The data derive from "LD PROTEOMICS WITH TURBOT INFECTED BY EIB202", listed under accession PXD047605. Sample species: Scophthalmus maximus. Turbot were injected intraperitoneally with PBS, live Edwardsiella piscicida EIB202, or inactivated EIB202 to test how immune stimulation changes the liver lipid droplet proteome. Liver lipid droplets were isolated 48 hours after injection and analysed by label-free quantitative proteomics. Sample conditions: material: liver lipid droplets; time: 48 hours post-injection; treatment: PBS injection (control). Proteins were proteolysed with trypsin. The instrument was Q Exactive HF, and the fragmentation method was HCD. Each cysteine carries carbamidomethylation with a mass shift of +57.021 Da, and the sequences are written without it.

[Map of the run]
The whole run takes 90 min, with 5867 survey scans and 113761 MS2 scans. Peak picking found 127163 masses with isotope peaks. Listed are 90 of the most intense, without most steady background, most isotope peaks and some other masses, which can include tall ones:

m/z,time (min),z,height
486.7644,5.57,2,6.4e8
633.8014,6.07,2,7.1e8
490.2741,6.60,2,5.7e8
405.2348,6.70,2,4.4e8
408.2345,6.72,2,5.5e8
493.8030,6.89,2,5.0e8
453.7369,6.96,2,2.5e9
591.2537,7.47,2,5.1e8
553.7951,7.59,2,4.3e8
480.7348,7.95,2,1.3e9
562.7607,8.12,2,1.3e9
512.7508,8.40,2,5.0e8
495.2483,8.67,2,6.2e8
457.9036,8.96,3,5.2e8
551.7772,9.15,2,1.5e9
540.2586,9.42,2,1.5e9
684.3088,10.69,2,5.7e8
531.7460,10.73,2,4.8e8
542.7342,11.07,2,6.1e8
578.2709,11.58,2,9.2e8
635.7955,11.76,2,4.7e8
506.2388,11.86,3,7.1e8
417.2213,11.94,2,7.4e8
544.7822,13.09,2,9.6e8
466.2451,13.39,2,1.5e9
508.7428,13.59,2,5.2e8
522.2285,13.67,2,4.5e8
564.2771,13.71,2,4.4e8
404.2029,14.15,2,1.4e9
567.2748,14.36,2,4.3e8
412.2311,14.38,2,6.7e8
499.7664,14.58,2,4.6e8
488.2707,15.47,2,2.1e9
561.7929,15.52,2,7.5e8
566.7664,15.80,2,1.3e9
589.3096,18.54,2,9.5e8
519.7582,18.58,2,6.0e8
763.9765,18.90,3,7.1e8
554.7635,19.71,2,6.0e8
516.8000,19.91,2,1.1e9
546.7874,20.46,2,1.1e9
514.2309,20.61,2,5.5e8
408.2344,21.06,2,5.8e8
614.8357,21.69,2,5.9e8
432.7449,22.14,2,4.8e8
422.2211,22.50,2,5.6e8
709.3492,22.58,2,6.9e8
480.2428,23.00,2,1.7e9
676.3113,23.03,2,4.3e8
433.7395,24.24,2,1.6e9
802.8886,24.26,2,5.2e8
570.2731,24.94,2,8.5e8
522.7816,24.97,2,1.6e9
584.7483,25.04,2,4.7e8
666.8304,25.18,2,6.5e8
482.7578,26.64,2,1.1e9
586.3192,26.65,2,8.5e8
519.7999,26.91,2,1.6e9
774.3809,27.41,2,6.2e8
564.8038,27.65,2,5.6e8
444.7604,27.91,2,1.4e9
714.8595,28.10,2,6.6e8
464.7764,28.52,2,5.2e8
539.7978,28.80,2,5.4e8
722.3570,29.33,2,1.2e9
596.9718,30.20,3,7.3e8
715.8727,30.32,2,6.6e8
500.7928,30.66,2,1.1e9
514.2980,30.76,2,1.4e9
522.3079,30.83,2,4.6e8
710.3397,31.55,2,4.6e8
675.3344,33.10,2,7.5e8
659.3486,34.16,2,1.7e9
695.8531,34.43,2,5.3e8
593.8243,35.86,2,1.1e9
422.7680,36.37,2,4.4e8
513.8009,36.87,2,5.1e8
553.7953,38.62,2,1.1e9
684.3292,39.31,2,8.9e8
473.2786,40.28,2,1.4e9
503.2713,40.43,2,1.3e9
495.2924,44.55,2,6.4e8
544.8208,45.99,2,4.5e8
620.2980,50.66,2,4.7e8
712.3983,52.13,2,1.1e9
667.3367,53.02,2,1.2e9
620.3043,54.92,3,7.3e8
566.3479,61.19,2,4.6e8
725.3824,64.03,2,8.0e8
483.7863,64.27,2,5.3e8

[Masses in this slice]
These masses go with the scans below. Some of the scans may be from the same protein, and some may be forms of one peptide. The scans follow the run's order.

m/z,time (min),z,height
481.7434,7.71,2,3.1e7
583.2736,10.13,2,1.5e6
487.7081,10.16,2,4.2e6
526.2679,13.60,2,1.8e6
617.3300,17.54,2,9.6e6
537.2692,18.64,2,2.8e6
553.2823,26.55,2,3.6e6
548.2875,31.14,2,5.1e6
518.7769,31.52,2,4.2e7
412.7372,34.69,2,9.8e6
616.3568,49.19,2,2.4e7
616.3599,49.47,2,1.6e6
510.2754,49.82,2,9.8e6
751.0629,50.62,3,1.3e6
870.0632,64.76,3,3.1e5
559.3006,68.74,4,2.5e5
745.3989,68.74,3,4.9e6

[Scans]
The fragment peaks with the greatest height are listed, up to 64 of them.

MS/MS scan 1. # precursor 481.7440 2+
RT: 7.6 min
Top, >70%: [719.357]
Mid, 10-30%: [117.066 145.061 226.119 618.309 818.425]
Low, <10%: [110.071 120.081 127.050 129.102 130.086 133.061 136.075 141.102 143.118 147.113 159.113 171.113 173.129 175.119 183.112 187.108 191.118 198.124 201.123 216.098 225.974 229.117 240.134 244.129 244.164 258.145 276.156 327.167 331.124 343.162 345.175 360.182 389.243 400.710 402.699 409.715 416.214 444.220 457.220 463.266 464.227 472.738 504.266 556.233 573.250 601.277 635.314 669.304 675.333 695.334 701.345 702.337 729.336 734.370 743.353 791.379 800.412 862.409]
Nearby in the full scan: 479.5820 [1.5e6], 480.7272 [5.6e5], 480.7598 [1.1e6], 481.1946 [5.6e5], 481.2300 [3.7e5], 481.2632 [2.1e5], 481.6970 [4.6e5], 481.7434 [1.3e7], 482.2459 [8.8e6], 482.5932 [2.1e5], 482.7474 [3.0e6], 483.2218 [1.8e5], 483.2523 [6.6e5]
First choice: GSVTNDLEK
Reliability: high
Alternative assignments: none found
From: Sterol carrier protein 2 (scp2a, A0A8D3E4W8)
Peak identities: 147.113 = y1, 276.156 = y2, 389.243 = y3, 504.266 = y4, 618.309 = y5, 719.357 = y6, 360.182 = y6 2+, 818.425 = y7, 409.715 = y7 2+, 145.061 = b2, 244.129 = b3, 345.175 = b4, 129.102 = y1-H2O, 130.086 = y1-NH3, 258.145 = y2-H2O, 601.277 = y5-NH3, 701.345 = y6-H2O, 702.337 = y6-NH3, 800.412 = y7-H2O, 400.710 = y7-H2O 2+, 127.050 = b2-H2O, 226.119 = b3-H2O, 327.167 = b4-H2O, 556.233 = b6-H2O, 117.066 = a2, 472.738 = precursor-H2O 2+, 159.113 = internal-SV-CO, 173.129 = internal-VT-CO, 183.112 = internal-VT-H2O, 187.108 = internal-SV, 201.123 = internal-VT, 216.098 = internal-TN, 229.117 = internal-DL, 331.124 = internal-TND, 343.162 = internal-NDL

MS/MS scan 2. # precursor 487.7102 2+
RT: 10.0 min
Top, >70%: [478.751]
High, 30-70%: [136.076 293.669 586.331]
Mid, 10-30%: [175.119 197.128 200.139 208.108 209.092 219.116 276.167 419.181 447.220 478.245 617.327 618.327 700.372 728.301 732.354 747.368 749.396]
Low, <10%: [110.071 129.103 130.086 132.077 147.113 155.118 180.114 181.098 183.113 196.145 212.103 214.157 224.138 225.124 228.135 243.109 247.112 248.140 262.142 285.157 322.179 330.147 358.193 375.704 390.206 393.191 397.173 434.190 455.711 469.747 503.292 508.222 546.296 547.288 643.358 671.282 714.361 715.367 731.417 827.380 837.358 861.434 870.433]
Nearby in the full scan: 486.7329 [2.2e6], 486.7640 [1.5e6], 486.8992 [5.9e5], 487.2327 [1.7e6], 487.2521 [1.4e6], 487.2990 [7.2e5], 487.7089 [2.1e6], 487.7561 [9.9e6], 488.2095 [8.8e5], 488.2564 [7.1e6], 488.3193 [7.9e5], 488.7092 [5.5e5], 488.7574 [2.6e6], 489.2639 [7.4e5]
First choice: M(ox)VGYDMSR
Reliability: fairly high
Alternative assignments: none found
From: Sterol carrier protein 2 (scp2a, A0A8D3E4W8)
Peak identities: 175.119 = y1, 393.191 = y3, 508.222 = y4, 671.282 = y5, 728.301 = y6, 827.380 = y7, 247.112 = b2, 183.113 = b2-CH4SO, 219.116 = a2, 455.711 = precursor-CH4SO 2+, 136.076 = imm(Y)

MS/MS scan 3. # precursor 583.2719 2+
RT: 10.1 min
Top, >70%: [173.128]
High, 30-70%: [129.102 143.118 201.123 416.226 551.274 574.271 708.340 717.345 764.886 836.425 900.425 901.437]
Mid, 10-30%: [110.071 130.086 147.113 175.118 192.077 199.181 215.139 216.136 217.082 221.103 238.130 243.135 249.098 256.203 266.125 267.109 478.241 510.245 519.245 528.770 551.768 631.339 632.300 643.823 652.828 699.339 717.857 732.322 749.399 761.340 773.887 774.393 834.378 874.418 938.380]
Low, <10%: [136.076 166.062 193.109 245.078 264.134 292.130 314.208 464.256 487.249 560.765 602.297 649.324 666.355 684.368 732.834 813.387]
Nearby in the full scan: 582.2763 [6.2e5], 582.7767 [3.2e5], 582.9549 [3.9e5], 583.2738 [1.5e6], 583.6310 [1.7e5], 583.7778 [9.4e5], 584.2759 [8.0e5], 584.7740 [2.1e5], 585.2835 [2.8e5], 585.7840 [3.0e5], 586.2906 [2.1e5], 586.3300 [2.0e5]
First choice: QYIETDPSGR
Reliability: medium
Alternative assignments: none found
From: Scinderin (F2P81_023450, A0A6A4RXJ1), if the peptide is right
Peak identities: 175.118 = y1, 416.226 = y4, 266.125 = y5 2+, 632.300 = y6, 761.340 = y7, 874.418 = y8, 519.245 = y9 2+, 292.130 = b2, 510.245 = y9-H2O 2+, 732.322 = b6-H2O, 264.134 = a2, 574.271 = precursor-H2O 2+, 136.076 = imm(Y)

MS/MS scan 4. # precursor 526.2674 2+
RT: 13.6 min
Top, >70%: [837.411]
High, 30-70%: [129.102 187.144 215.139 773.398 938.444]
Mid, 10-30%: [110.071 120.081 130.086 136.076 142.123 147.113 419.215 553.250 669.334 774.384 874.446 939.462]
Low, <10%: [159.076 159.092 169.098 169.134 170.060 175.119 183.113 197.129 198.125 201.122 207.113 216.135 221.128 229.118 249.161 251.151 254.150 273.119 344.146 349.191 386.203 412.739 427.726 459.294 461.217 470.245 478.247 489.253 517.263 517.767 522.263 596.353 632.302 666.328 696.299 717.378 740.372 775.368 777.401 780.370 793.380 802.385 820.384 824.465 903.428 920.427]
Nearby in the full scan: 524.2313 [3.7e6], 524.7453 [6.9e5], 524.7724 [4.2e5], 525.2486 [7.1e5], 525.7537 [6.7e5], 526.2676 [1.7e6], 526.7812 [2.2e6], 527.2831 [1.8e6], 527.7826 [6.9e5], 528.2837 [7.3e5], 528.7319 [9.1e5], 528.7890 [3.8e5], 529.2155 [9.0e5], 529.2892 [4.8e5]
First choice: ITGNIGM(ox)AMK
Reliability: fairly high
Alternative assignments: none found
From: Sterol carrier protein 2 (scp2a, A0A8D3E4W8)
Peak identities: 147.113 = y1, 349.191 = y3, 553.250 = y5, 666.328 = y6, 780.370 = y7, 938.444 = y9, 215.139 = b2, 386.203 = b4, 774.384 = b8, 129.102 = y1-H2O, 130.086 = y1-NH3, 489.253 = y5-CH4SO, 773.398 = y8-CH4SO, 874.446 = y9-CH4SO, 920.427 = y9-H2O, 461.217 = y9-NH3 2+, 197.129 = b2-H2O, 254.150 = b3-H2O, 187.144 = a2, 517.263 = precursor-H2O 2+, 159.076 = internal-TG, 273.119 = internal-TGN

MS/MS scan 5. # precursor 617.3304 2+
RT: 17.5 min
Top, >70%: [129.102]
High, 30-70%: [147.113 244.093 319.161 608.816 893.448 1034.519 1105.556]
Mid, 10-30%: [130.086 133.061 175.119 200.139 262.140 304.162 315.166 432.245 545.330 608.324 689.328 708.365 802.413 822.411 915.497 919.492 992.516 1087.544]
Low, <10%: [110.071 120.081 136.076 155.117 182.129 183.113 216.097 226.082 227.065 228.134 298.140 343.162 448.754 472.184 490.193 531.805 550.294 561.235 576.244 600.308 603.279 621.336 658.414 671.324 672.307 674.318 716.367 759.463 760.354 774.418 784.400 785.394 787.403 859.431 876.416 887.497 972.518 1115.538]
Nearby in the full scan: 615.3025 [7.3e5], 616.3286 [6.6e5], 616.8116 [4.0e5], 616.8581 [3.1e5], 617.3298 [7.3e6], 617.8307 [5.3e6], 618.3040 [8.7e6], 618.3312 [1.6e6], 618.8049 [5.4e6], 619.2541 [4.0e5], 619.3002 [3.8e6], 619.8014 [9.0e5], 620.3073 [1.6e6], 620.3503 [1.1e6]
First choice: KADCTLLIGDK
Reliability: high
Alternative assignments: none found
From: Sterol carrier protein 2 (scp2a, A0A8D3E4W8)
Peak identities: 147.113 = y1, 262.140 = y2, 319.161 = y3, 432.245 = y4, 545.330 = y5, 658.414 = y6, 759.463 = y7, 919.492 = y8, 1034.519 = y9, 1105.556 = y10, 200.139 = b2, 315.166 = b3, 576.244 = b5, 689.328 = b6, 802.413 = b7, 915.497 = b8, 972.518 = b9, 1087.544 = b10, 129.102 = y1-H2O, 130.086 = y1-NH3, 182.129 = b2-H2O, 183.113 = b2-NH3, 298.140 = b3-NH3, 671.324 = b6-H2O, 672.307 = b6-NH3, 784.400 = b7-H2O, 774.418 = a7, 887.497 = a8, 608.324 = precursor-H2O 2+, 608.816 = precursor-NH3 2+, 490.193 = internal-DCTL
Apparently also in the isolation window: DQVANSAFVER/2 at m/z 618.30, with 175.119 = y1, 244.093 = b2, 304.162 = y2, 343.162 = b3, 621.336 = y5, 708.365 = y6, 822.411 = y7, 893.448 = y8, 992.516 = y9

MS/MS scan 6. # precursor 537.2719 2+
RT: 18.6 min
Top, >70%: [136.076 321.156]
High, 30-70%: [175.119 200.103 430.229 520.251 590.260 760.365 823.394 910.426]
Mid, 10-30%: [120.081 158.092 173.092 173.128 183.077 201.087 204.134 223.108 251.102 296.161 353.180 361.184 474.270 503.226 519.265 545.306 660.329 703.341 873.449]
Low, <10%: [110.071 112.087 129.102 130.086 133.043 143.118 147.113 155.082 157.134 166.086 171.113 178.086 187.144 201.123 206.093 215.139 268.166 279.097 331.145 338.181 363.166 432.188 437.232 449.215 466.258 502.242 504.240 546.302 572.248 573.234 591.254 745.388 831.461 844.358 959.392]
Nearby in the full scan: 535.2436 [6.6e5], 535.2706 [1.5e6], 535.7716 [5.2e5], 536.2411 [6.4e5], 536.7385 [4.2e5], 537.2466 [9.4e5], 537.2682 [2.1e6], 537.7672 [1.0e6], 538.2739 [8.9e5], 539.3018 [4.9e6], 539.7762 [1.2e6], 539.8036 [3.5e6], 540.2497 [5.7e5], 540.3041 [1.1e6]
First choice: EALGLCPEGK
Reliability: high
Alternative assignments: none found
From: Sterol carrier protein 2 (scp2a, A0A8D3E4W8)
Peak identities: 147.113 = y1, 204.134 = y2, 430.229 = y4, 590.260 = y5, 703.341 = y6, 760.365 = y7, 873.449 = y8, 437.232 = y8 2+, 201.087 = b2, 129.102 = y1-H2O, 130.086 = y1-NH3, 572.248 = y5-H2O, 573.234 = y5-NH3, 183.077 = b2-H2O, 296.161 = b3-H2O, 353.180 = b4-H2O, 173.092 = a2, 331.145 = internal-GLC, 133.043 = imm(C(cam))

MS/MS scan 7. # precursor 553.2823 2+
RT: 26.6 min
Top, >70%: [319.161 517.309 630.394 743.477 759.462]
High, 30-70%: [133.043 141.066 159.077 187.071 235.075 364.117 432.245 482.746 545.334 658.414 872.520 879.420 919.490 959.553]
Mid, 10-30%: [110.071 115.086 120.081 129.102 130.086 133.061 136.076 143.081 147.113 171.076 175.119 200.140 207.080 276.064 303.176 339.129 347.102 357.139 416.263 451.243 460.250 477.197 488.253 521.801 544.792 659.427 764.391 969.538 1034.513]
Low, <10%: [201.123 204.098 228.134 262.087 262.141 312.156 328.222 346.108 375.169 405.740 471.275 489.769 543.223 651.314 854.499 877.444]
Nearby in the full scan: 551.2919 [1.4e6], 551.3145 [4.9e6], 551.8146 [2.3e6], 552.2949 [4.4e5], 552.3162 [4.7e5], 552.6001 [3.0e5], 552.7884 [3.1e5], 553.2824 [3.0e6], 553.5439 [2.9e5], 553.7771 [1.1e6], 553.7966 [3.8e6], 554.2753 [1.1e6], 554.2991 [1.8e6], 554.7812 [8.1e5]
Against scan 5, the neutral mass is about 128.10 Da lighter. Recurring here: that scan's y2, y3, y4, y5, y6, y7, y8 and y9. Shifted by that mass: that scan's b3 to 187.071 (b2 here).
First choice: ADCTLLIGDK
Reliability: high
Alternative assignments: none found
From: Sterol carrier protein 2 (scp2a, A0A8D3E4W8)
Peak identities: 147.113 = y1, 262.141 = y2, 319.161 = y3, 432.245 = y4, 545.334 = y5, 658.414 = y6, 759.462 = y7, 919.490 = y8, 460.250 = y8 2+, 1034.513 = y9, 187.071 = b2, 347.102 = b3, 129.102 = y1-H2O, 130.086 = y1-NH3, 451.243 = y8-H2O 2+, 543.223 = b5-H2O, 159.077 = a2, 328.222 = internal-TLL, 375.169 = internal-CTL, 488.253 = internal-CTLL, 133.043 = imm(C(cam))

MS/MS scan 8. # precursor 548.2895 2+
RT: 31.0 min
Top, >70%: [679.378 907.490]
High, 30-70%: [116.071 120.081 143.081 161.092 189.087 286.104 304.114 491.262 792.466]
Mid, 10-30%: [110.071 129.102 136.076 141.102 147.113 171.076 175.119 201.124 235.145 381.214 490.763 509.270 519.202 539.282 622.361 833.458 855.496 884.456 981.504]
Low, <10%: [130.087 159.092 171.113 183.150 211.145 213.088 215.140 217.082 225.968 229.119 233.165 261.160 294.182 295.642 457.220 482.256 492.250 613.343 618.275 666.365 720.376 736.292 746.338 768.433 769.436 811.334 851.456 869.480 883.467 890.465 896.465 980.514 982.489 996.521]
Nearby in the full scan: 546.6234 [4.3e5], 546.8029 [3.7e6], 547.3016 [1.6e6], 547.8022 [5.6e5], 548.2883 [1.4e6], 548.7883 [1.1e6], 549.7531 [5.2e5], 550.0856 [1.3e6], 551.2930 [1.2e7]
First choice: STDLGLQSFK
Reliability: high
Alternative assignments: none found
From: Sterol carrier protein 2 (scp2a, A0A8D3E4W8)
Peak identities: 147.113 = y1, 294.182 = y2, 381.214 = y3, 509.270 = y4, 622.361 = y5, 679.378 = y6, 792.466 = y7, 907.490 = y8, 189.087 = b2, 304.114 = b3, 129.102 = y1-H2O, 130.087 = y1-NH3, 491.262 = y4-H2O, 492.250 = y4-NH3, 890.465 = y8-NH3, 171.076 = b2-H2O, 286.104 = b3-H2O, 161.092 = a2, 539.282 = precursor-H2O 2+, 171.113 = internal-LG, 201.124 = internal-DL-CO, 217.082 = internal-TD, 229.119 = internal-DL, 120.081 = imm(F)

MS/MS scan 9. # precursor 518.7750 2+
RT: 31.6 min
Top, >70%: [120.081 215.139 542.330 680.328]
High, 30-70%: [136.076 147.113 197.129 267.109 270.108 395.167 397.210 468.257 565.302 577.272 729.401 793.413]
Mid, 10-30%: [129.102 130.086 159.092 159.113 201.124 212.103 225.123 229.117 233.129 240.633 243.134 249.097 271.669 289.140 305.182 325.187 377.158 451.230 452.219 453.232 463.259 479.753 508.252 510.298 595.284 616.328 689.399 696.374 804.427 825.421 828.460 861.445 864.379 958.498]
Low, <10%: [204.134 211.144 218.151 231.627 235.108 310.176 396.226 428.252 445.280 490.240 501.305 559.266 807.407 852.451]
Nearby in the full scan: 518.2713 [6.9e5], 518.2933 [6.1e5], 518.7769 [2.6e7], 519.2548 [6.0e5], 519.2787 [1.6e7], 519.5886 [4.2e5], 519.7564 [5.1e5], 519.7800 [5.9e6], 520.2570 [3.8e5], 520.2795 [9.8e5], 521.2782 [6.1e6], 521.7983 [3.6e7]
First choice: ELLDLM(ox)TGK via the M+1 peak
Reliability: high
Alternative assignments: none found
From: Sterol carrier protein 2 (scp2a, A0A8D3E4W8)
Peak identities: 147.113 = y1, 204.134 = y2, 305.182 = y3, 452.219 = y4, 565.302 = y5, 680.328 = y6, 793.413 = y7, 397.210 = y7 2+, 243.134 = b2, 129.102 = y1-H2O, 130.086 = y1-NH3, 501.305 = y5-CH4SO, 616.328 = y6-CH4SO, 225.123 = b2-H2O, 453.232 = b4-H2O, 215.139 = a2

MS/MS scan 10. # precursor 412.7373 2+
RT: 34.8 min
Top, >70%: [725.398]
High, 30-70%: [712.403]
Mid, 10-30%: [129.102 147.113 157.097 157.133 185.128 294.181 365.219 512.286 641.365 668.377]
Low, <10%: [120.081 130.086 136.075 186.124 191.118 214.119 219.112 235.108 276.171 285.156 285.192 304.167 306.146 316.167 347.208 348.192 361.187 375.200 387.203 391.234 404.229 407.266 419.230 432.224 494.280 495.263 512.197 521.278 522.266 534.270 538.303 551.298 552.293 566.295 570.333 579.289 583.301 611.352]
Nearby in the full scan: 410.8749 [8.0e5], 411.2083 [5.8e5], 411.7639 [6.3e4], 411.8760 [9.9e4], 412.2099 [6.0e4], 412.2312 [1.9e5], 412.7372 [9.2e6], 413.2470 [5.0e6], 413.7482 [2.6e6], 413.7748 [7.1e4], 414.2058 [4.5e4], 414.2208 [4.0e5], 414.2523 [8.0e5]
First choice: VGGVFAFK
Reliability: high
Alternative assignments: none found
From: Sterol carrier protein 2 (scp2a, A0A8D3E4W8)
Peak identities: 147.113 = y1, 294.181 = y2, 365.219 = y3, 512.286 = y4, 611.352 = y5, 668.377 = y6, 725.398 = y7, 157.097 = b2, 214.119 = b3, 130.086 = y1-NH3, 276.171 = y2-H2O, 347.208 = y3-H2O, 348.192 = y3-NH3, 495.263 = y4-NH3, 129.102 = a2, 186.124 = a3, 191.118 = internal-FA-CO, 219.112 = internal-FA, 304.167 = internal-GVF, 361.187 = internal-GGVF, 375.200 = internal-GVFA, 120.081 = imm(F)

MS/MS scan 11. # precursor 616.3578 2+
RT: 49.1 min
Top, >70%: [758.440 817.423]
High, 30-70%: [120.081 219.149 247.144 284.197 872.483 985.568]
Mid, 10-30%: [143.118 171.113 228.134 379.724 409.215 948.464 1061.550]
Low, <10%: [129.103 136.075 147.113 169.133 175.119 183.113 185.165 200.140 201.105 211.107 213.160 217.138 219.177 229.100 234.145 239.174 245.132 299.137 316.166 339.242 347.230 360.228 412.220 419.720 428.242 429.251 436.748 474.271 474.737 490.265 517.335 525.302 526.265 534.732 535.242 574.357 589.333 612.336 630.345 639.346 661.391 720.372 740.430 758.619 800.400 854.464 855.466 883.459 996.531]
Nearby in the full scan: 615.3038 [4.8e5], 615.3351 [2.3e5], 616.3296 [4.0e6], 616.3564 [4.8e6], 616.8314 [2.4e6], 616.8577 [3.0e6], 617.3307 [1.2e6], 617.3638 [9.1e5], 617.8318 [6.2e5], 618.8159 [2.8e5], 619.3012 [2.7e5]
First choice: FVINPSGGLLSK
Reliability: high
Alternative assignments: none found
From: Sterol carrier protein 2 (scp2a, A0A8D3E4W8)
Peak identities: 147.113 = y1, 234.145 = y2, 347.230 = y3, 517.335 = y5, 574.357 = y6, 661.391 = y7, 758.440 = y8, 379.724 = y8 2+, 872.483 = y9, 436.748 = y9 2+, 985.568 = y10, 247.144 = b2, 360.228 = b3, 474.271 = b4, 129.103 = y1-H2O, 740.430 = y8-H2O, 219.149 = a2, 185.165 = internal-VI-CO, 200.140 = internal-IN-CO, 213.160 = internal-VI, 228.134 = internal-IN, 299.137 = internal-NPS, 412.220 = internal-INPS, 525.302 = internal-PSGGLL, 120.081 = imm(F)
Apparently also in the isolation window: AVLMPMVESVR/2 at m/z 616.33, with 171.113 = b2, 175.119 = y1, 284.197 = b3, 490.265 = y4, 589.333 = y5, 720.372 = y6, 817.423 = y7, 948.464 = y8, 1061.550 = y9

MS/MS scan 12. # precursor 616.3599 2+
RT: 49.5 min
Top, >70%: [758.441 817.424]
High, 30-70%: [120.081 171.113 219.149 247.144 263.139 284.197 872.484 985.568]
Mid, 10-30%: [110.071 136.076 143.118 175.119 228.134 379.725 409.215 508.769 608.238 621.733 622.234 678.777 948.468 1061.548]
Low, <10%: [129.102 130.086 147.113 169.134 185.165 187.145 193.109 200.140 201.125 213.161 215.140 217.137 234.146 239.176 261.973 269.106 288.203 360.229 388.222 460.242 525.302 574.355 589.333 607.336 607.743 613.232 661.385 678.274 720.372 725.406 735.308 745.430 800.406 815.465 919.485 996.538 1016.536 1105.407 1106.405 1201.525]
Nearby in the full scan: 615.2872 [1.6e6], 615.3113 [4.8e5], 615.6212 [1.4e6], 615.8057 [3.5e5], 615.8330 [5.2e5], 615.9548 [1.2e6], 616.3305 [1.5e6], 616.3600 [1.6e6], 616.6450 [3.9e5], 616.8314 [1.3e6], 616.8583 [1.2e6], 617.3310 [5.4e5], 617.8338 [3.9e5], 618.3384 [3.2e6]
The same precursor as scan 11 and at about the same time. Recurring here: that scan's y1, y2, y6, y7, y8, y8 2+, y9 and y10.
First choice: FVINPSGGLLSK
Reliability: fairly high
Alternative assignments: none found
From: Sterol carrier protein 2 (scp2a, A0A8D3E4W8)
Peak identities: 147.113 = y1, 234.146 = y2, 574.355 = y6, 661.385 = y7, 758.441 = y8, 379.725 = y8 2+, 872.484 = y9, 985.568 = y10, 247.144 = b2, 360.229 = b3, 129.102 = y1-H2O, 130.086 = y1-NH3, 219.149 = a2, 228.134 = internal-GGL, 525.302 = internal-PSGGLL, 120.081 = imm(F)
Apparently also in the isolation window: AVLMPMVESVR/2 at m/z 616.33, with 171.113 = b2, 175.119 = y1, 284.197 = b3, 589.333 = y5, 720.372 = y6, 817.424 = y7, 948.468 = y8, 1061.548 = y9

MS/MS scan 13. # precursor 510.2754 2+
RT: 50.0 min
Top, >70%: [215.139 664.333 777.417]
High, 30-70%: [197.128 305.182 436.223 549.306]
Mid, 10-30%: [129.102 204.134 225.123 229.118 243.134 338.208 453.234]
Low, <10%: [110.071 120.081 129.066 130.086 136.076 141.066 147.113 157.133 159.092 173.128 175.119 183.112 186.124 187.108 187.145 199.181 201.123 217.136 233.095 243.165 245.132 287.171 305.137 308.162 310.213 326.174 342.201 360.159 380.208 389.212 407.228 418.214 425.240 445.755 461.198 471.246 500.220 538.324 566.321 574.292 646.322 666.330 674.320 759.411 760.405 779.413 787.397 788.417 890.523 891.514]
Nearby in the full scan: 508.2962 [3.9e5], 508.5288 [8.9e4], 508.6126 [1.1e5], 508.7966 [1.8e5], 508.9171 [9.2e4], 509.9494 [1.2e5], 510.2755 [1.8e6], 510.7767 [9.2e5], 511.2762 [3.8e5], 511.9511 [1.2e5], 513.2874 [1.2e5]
First choice: ELLDLMTGK
Reliability: high
Alternative assignments: none found
From: Sterol carrier protein 2 (scp2a, A0A8D3E4W8)
Peak identities: 147.113 = y1, 204.134 = y2, 305.182 = y3, 436.223 = y4, 549.306 = y5, 664.333 = y6, 777.417 = y7, 389.212 = y7 2+, 445.755 = y8 2+, 243.134 = b2, 471.246 = b4, 129.102 = y1-H2O, 130.086 = y1-NH3, 186.124 = y2-H2O, 187.108 = y2-NH3, 287.171 = y3-H2O, 418.214 = y4-H2O, 646.322 = y6-H2O, 759.411 = y7-H2O, 380.208 = y7-H2O 2+, 225.123 = b2-H2O, 338.208 = b3-H2O, 453.234 = b4-H2O, 566.321 = b5-H2O, 215.139 = a2, 201.123 = internal-LD-CO, 217.136 = internal-LM-CO, 229.118 = internal-LD, 233.095 = internal-MT, 245.132 = internal-LM, 342.201 = internal-LLD, 360.159 = internal-DLM

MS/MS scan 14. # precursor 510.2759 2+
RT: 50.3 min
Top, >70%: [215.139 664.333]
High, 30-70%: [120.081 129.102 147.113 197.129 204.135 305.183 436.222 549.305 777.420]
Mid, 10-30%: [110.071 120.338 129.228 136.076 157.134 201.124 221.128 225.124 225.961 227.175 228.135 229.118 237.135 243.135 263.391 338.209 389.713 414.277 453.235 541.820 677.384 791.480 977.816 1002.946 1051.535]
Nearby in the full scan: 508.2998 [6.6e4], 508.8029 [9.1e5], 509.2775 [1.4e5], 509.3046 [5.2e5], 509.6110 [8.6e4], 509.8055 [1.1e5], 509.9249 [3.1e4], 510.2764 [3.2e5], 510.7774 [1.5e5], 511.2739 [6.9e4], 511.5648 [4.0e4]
The same precursor as scan 13 and at about the same time. Shared peaks include that scan's b2, y1, y2, y3, y4, y5, y6 and y7.
First choice: ELLDLMTGK
Reliability: high
Alternative assignments: none found
From: Sterol carrier protein 2 (scp2a, A0A8D3E4W8)
Peak identities: 147.113 = y1, 204.135 = y2, 305.183 = y3, 436.222 = y4, 549.305 = y5, 664.333 = y6, 777.420 = y7, 243.135 = b2, 129.102 = y1-H2O, 225.124 = b2-H2O, 338.209 = b3-H2O, 453.235 = b4-H2O, 215.139 = a2, 201.124 = internal-LD-CO, 227.175 = internal-LL, 229.118 = internal-LD

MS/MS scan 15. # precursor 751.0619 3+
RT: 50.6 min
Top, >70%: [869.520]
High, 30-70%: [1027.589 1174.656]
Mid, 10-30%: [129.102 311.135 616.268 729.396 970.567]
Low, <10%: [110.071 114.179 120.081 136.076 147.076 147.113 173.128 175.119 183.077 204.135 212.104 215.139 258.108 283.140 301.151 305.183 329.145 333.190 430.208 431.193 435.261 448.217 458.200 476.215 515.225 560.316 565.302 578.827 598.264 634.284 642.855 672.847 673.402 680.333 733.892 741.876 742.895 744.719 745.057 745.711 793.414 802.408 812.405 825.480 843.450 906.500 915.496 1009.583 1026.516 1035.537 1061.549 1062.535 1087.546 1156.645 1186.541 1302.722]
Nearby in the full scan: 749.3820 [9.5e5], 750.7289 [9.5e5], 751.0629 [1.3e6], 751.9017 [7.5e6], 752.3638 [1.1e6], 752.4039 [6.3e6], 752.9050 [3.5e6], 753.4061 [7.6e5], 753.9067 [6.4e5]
First choice: KADCTLLIGDKELLDLM(ox)TGK via the M+1 peak
Reliability: fairly high
Alternative assignments: none found
From: Sterol carrier protein 2 (scp2a, A0A8D3E4W8)
Peak identities: 147.113 = y1, 204.135 = y2, 305.183 = y3, 565.302 = y5, 680.333 = y6, 793.414 = y7, 906.500 = y8, 1035.537 = y9, 1061.549 = y19 2+, 802.408 = b7, 915.496 = b8, 1087.546 = b10, 672.847 = b12 2+, 729.396 = b13 2+, 843.450 = b15 2+, 129.102 = y1-H2O, 744.719 = precursor-H2O 3+, 745.057 = precursor-NH3 3+

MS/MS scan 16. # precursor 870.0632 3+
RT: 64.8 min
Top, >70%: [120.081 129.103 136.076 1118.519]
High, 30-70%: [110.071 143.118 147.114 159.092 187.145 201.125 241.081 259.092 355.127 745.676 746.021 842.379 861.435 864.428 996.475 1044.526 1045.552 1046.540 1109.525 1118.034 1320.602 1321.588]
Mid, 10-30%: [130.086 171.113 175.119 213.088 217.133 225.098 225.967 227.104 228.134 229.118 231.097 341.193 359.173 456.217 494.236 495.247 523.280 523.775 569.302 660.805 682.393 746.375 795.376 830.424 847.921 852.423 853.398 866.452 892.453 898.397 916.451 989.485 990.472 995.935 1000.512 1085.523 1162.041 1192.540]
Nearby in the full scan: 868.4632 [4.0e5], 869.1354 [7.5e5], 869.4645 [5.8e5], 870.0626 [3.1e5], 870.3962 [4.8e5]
First choice: EENPFNQSDLLSDECFILDHGK via the M+1 peak
Reliability: fairly high
Alternative assignments: none found
From: Scinderin (F2P81_023450, A0A6A4RXJ1)
Peak identities: 147.114 = y1, 341.193 = y3, 456.217 = y4, 569.302 = y5, 682.393 = y6, 989.485 = y8, 495.247 = y8 2+, 1118.519 = y9, 1320.602 = y11, 660.805 = y11 2+, 1118.034 = y19 2+, 259.092 = b2, 129.103 = y1-H2O, 130.086 = y1-NH3, 1109.525 = y19-NH3 2+, 241.081 = b2-H2O, 355.127 = b3-H2O, 231.097 = a2, 359.173 = internal-NPF, 110.071 = imm(H), 120.081 = imm(F)

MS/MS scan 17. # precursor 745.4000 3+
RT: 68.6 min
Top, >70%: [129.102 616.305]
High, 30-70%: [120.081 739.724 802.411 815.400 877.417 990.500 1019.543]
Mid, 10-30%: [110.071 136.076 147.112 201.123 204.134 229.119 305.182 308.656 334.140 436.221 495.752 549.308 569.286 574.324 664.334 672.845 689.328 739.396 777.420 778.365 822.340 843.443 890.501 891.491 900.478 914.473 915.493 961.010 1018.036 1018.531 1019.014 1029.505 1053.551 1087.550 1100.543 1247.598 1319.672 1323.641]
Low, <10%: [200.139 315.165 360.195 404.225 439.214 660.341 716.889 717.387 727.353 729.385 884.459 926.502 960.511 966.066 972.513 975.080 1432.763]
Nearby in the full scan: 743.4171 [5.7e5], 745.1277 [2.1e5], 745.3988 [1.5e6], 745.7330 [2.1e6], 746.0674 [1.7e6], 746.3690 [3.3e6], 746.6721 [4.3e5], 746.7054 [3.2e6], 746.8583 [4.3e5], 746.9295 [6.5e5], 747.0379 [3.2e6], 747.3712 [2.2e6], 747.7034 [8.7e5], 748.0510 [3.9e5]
Relative to scan 5, the neutral mass is about 1000.53 Da heavier. The peaks in common include scan 5's b2, b3, b6, b7, b8, b9, b10 and y1. Shifted by that mass: that scan's y3 to 1319.672 (y12 here), y4 to 1432.763 (y13 here).
First choice: KADCTLLIGDKELLDLMTGK
Reliability: high
Alternative assignments: none found
From: Sterol carrier protein 2 (scp2a, A0A8D3E4W8)
Peak identities: 147.112 = y1, 204.134 = y2, 305.182 = y3, 436.221 = y4, 549.308 = y5, 664.334 = y6, 777.420 = y7, 890.501 = y8, 1019.543 = y9, 574.324 = y10 2+, 1319.672 = y12, 660.341 = y12 2+, 1432.763 = y13, 716.889 = y13 2+, 960.511 = y17 2+, 1018.036 = y18 2+, 1053.551 = y19 2+, 200.139 = b2, 315.165 = b3, 689.328 = b6, 802.411 = b7, 915.493 = b8, 972.513 = b9, 1087.550 = b10, 672.845 = b12 2+, 729.385 = b13 2+, 843.443 = b15 2+, 129.102 = y1-H2O, 739.396 = precursor-H2O 3+, 739.724 = precursor-NH3 3+, 201.123 = internal-LD-CO, 229.119 = internal-LD, 717.387 = y13 2+ isotope, 961.010 = y17 2+ isotope, 1018.531 = y18 2+ isotope
Apparently also in the isolation window: M(ox)LVGM(ox)VDVIFADVAQPDQTR/3 at m/z 746.36, with 360.195 = b3, 404.225 = y3, 616.305 = y5, 815.400 = y7, 877.417 = b8, 914.473 = y8, 990.500 = b9, 1247.598 = y11

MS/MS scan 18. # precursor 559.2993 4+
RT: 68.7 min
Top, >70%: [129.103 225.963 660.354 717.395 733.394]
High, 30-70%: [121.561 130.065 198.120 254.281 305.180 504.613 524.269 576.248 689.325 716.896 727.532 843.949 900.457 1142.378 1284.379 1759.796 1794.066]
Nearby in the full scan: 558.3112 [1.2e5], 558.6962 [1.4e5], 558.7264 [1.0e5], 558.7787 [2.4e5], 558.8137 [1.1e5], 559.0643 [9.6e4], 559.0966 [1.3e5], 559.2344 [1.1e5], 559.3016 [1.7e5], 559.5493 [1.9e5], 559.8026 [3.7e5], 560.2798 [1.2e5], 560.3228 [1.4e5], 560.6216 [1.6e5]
The same neutral mass as scan 17, in a different charge state and at about the same time. Shared peaks include that scan's b6, y3, y12 2+ and y13 2+.
First choice: KADCTLLIGDKELLDLMTGK
Reliability: fairly high
Alternative assignments: none found
From: Sterol carrier protein 2 (scp2a, A0A8D3E4W8)
Peak identities: 305.180 = y3, 660.354 = y12 2+, 716.896 = y13 2+, 576.248 = b5, 689.325 = b6, 129.103 = y1-H2O, 717.395 = y13 2+ isotope

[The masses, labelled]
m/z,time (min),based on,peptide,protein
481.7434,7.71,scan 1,GSVTNDLEK,scp2a
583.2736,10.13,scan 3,QYIETDPSGR (uncertain),"Scinderin (A0A6A4RXJ1), if the peptide is right"
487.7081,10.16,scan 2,M(ox)VGYDMSR,scp2a
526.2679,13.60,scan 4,ITGNIGM(ox)AMK,scp2a
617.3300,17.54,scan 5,KADCTLLIGDK,scp2a
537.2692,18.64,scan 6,EALGLCPEGK,scp2a
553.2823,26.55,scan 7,ADCTLLIGDK,scp2a
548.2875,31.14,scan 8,STDLGLQSFK,scp2a
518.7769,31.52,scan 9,ELLDLM(ox)TGK via the M+1 peak,scp2a
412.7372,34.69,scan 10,VGGVFAFK,scp2a
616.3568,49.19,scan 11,FVINPSGGLLSK,scp2a
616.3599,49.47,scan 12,FVINPSGGLLSK,scp2a
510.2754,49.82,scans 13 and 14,ELLDLMTGK,scp2a
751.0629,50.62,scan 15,KADCTLLIGDKELLDLM(ox)TGK via the M+1 peak,scp2a
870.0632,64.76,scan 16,EENPFNQSDLLSDECFILDHGK via the M+1 peak,Scinderin (A0A6A4RXJ1)
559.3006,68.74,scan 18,KADCTLLIGDKELLDLMTGK,scp2a
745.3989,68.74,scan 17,KADCTLLIGDKELLDLMTGK,scp2a

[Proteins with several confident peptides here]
- Scans 1, 2, 4, 5, 6, 7, 8, 9, 10, 11, 12, 13, 14, 15, 17 and 18: 11 peptides of Sterol carrier protein 2 (scp2a, A0A8D3E4W8). These scans cover residues 324-331, 366-375, 391-402, 470-479, 502-509, 530-558 and 572-581 of its 637 residues.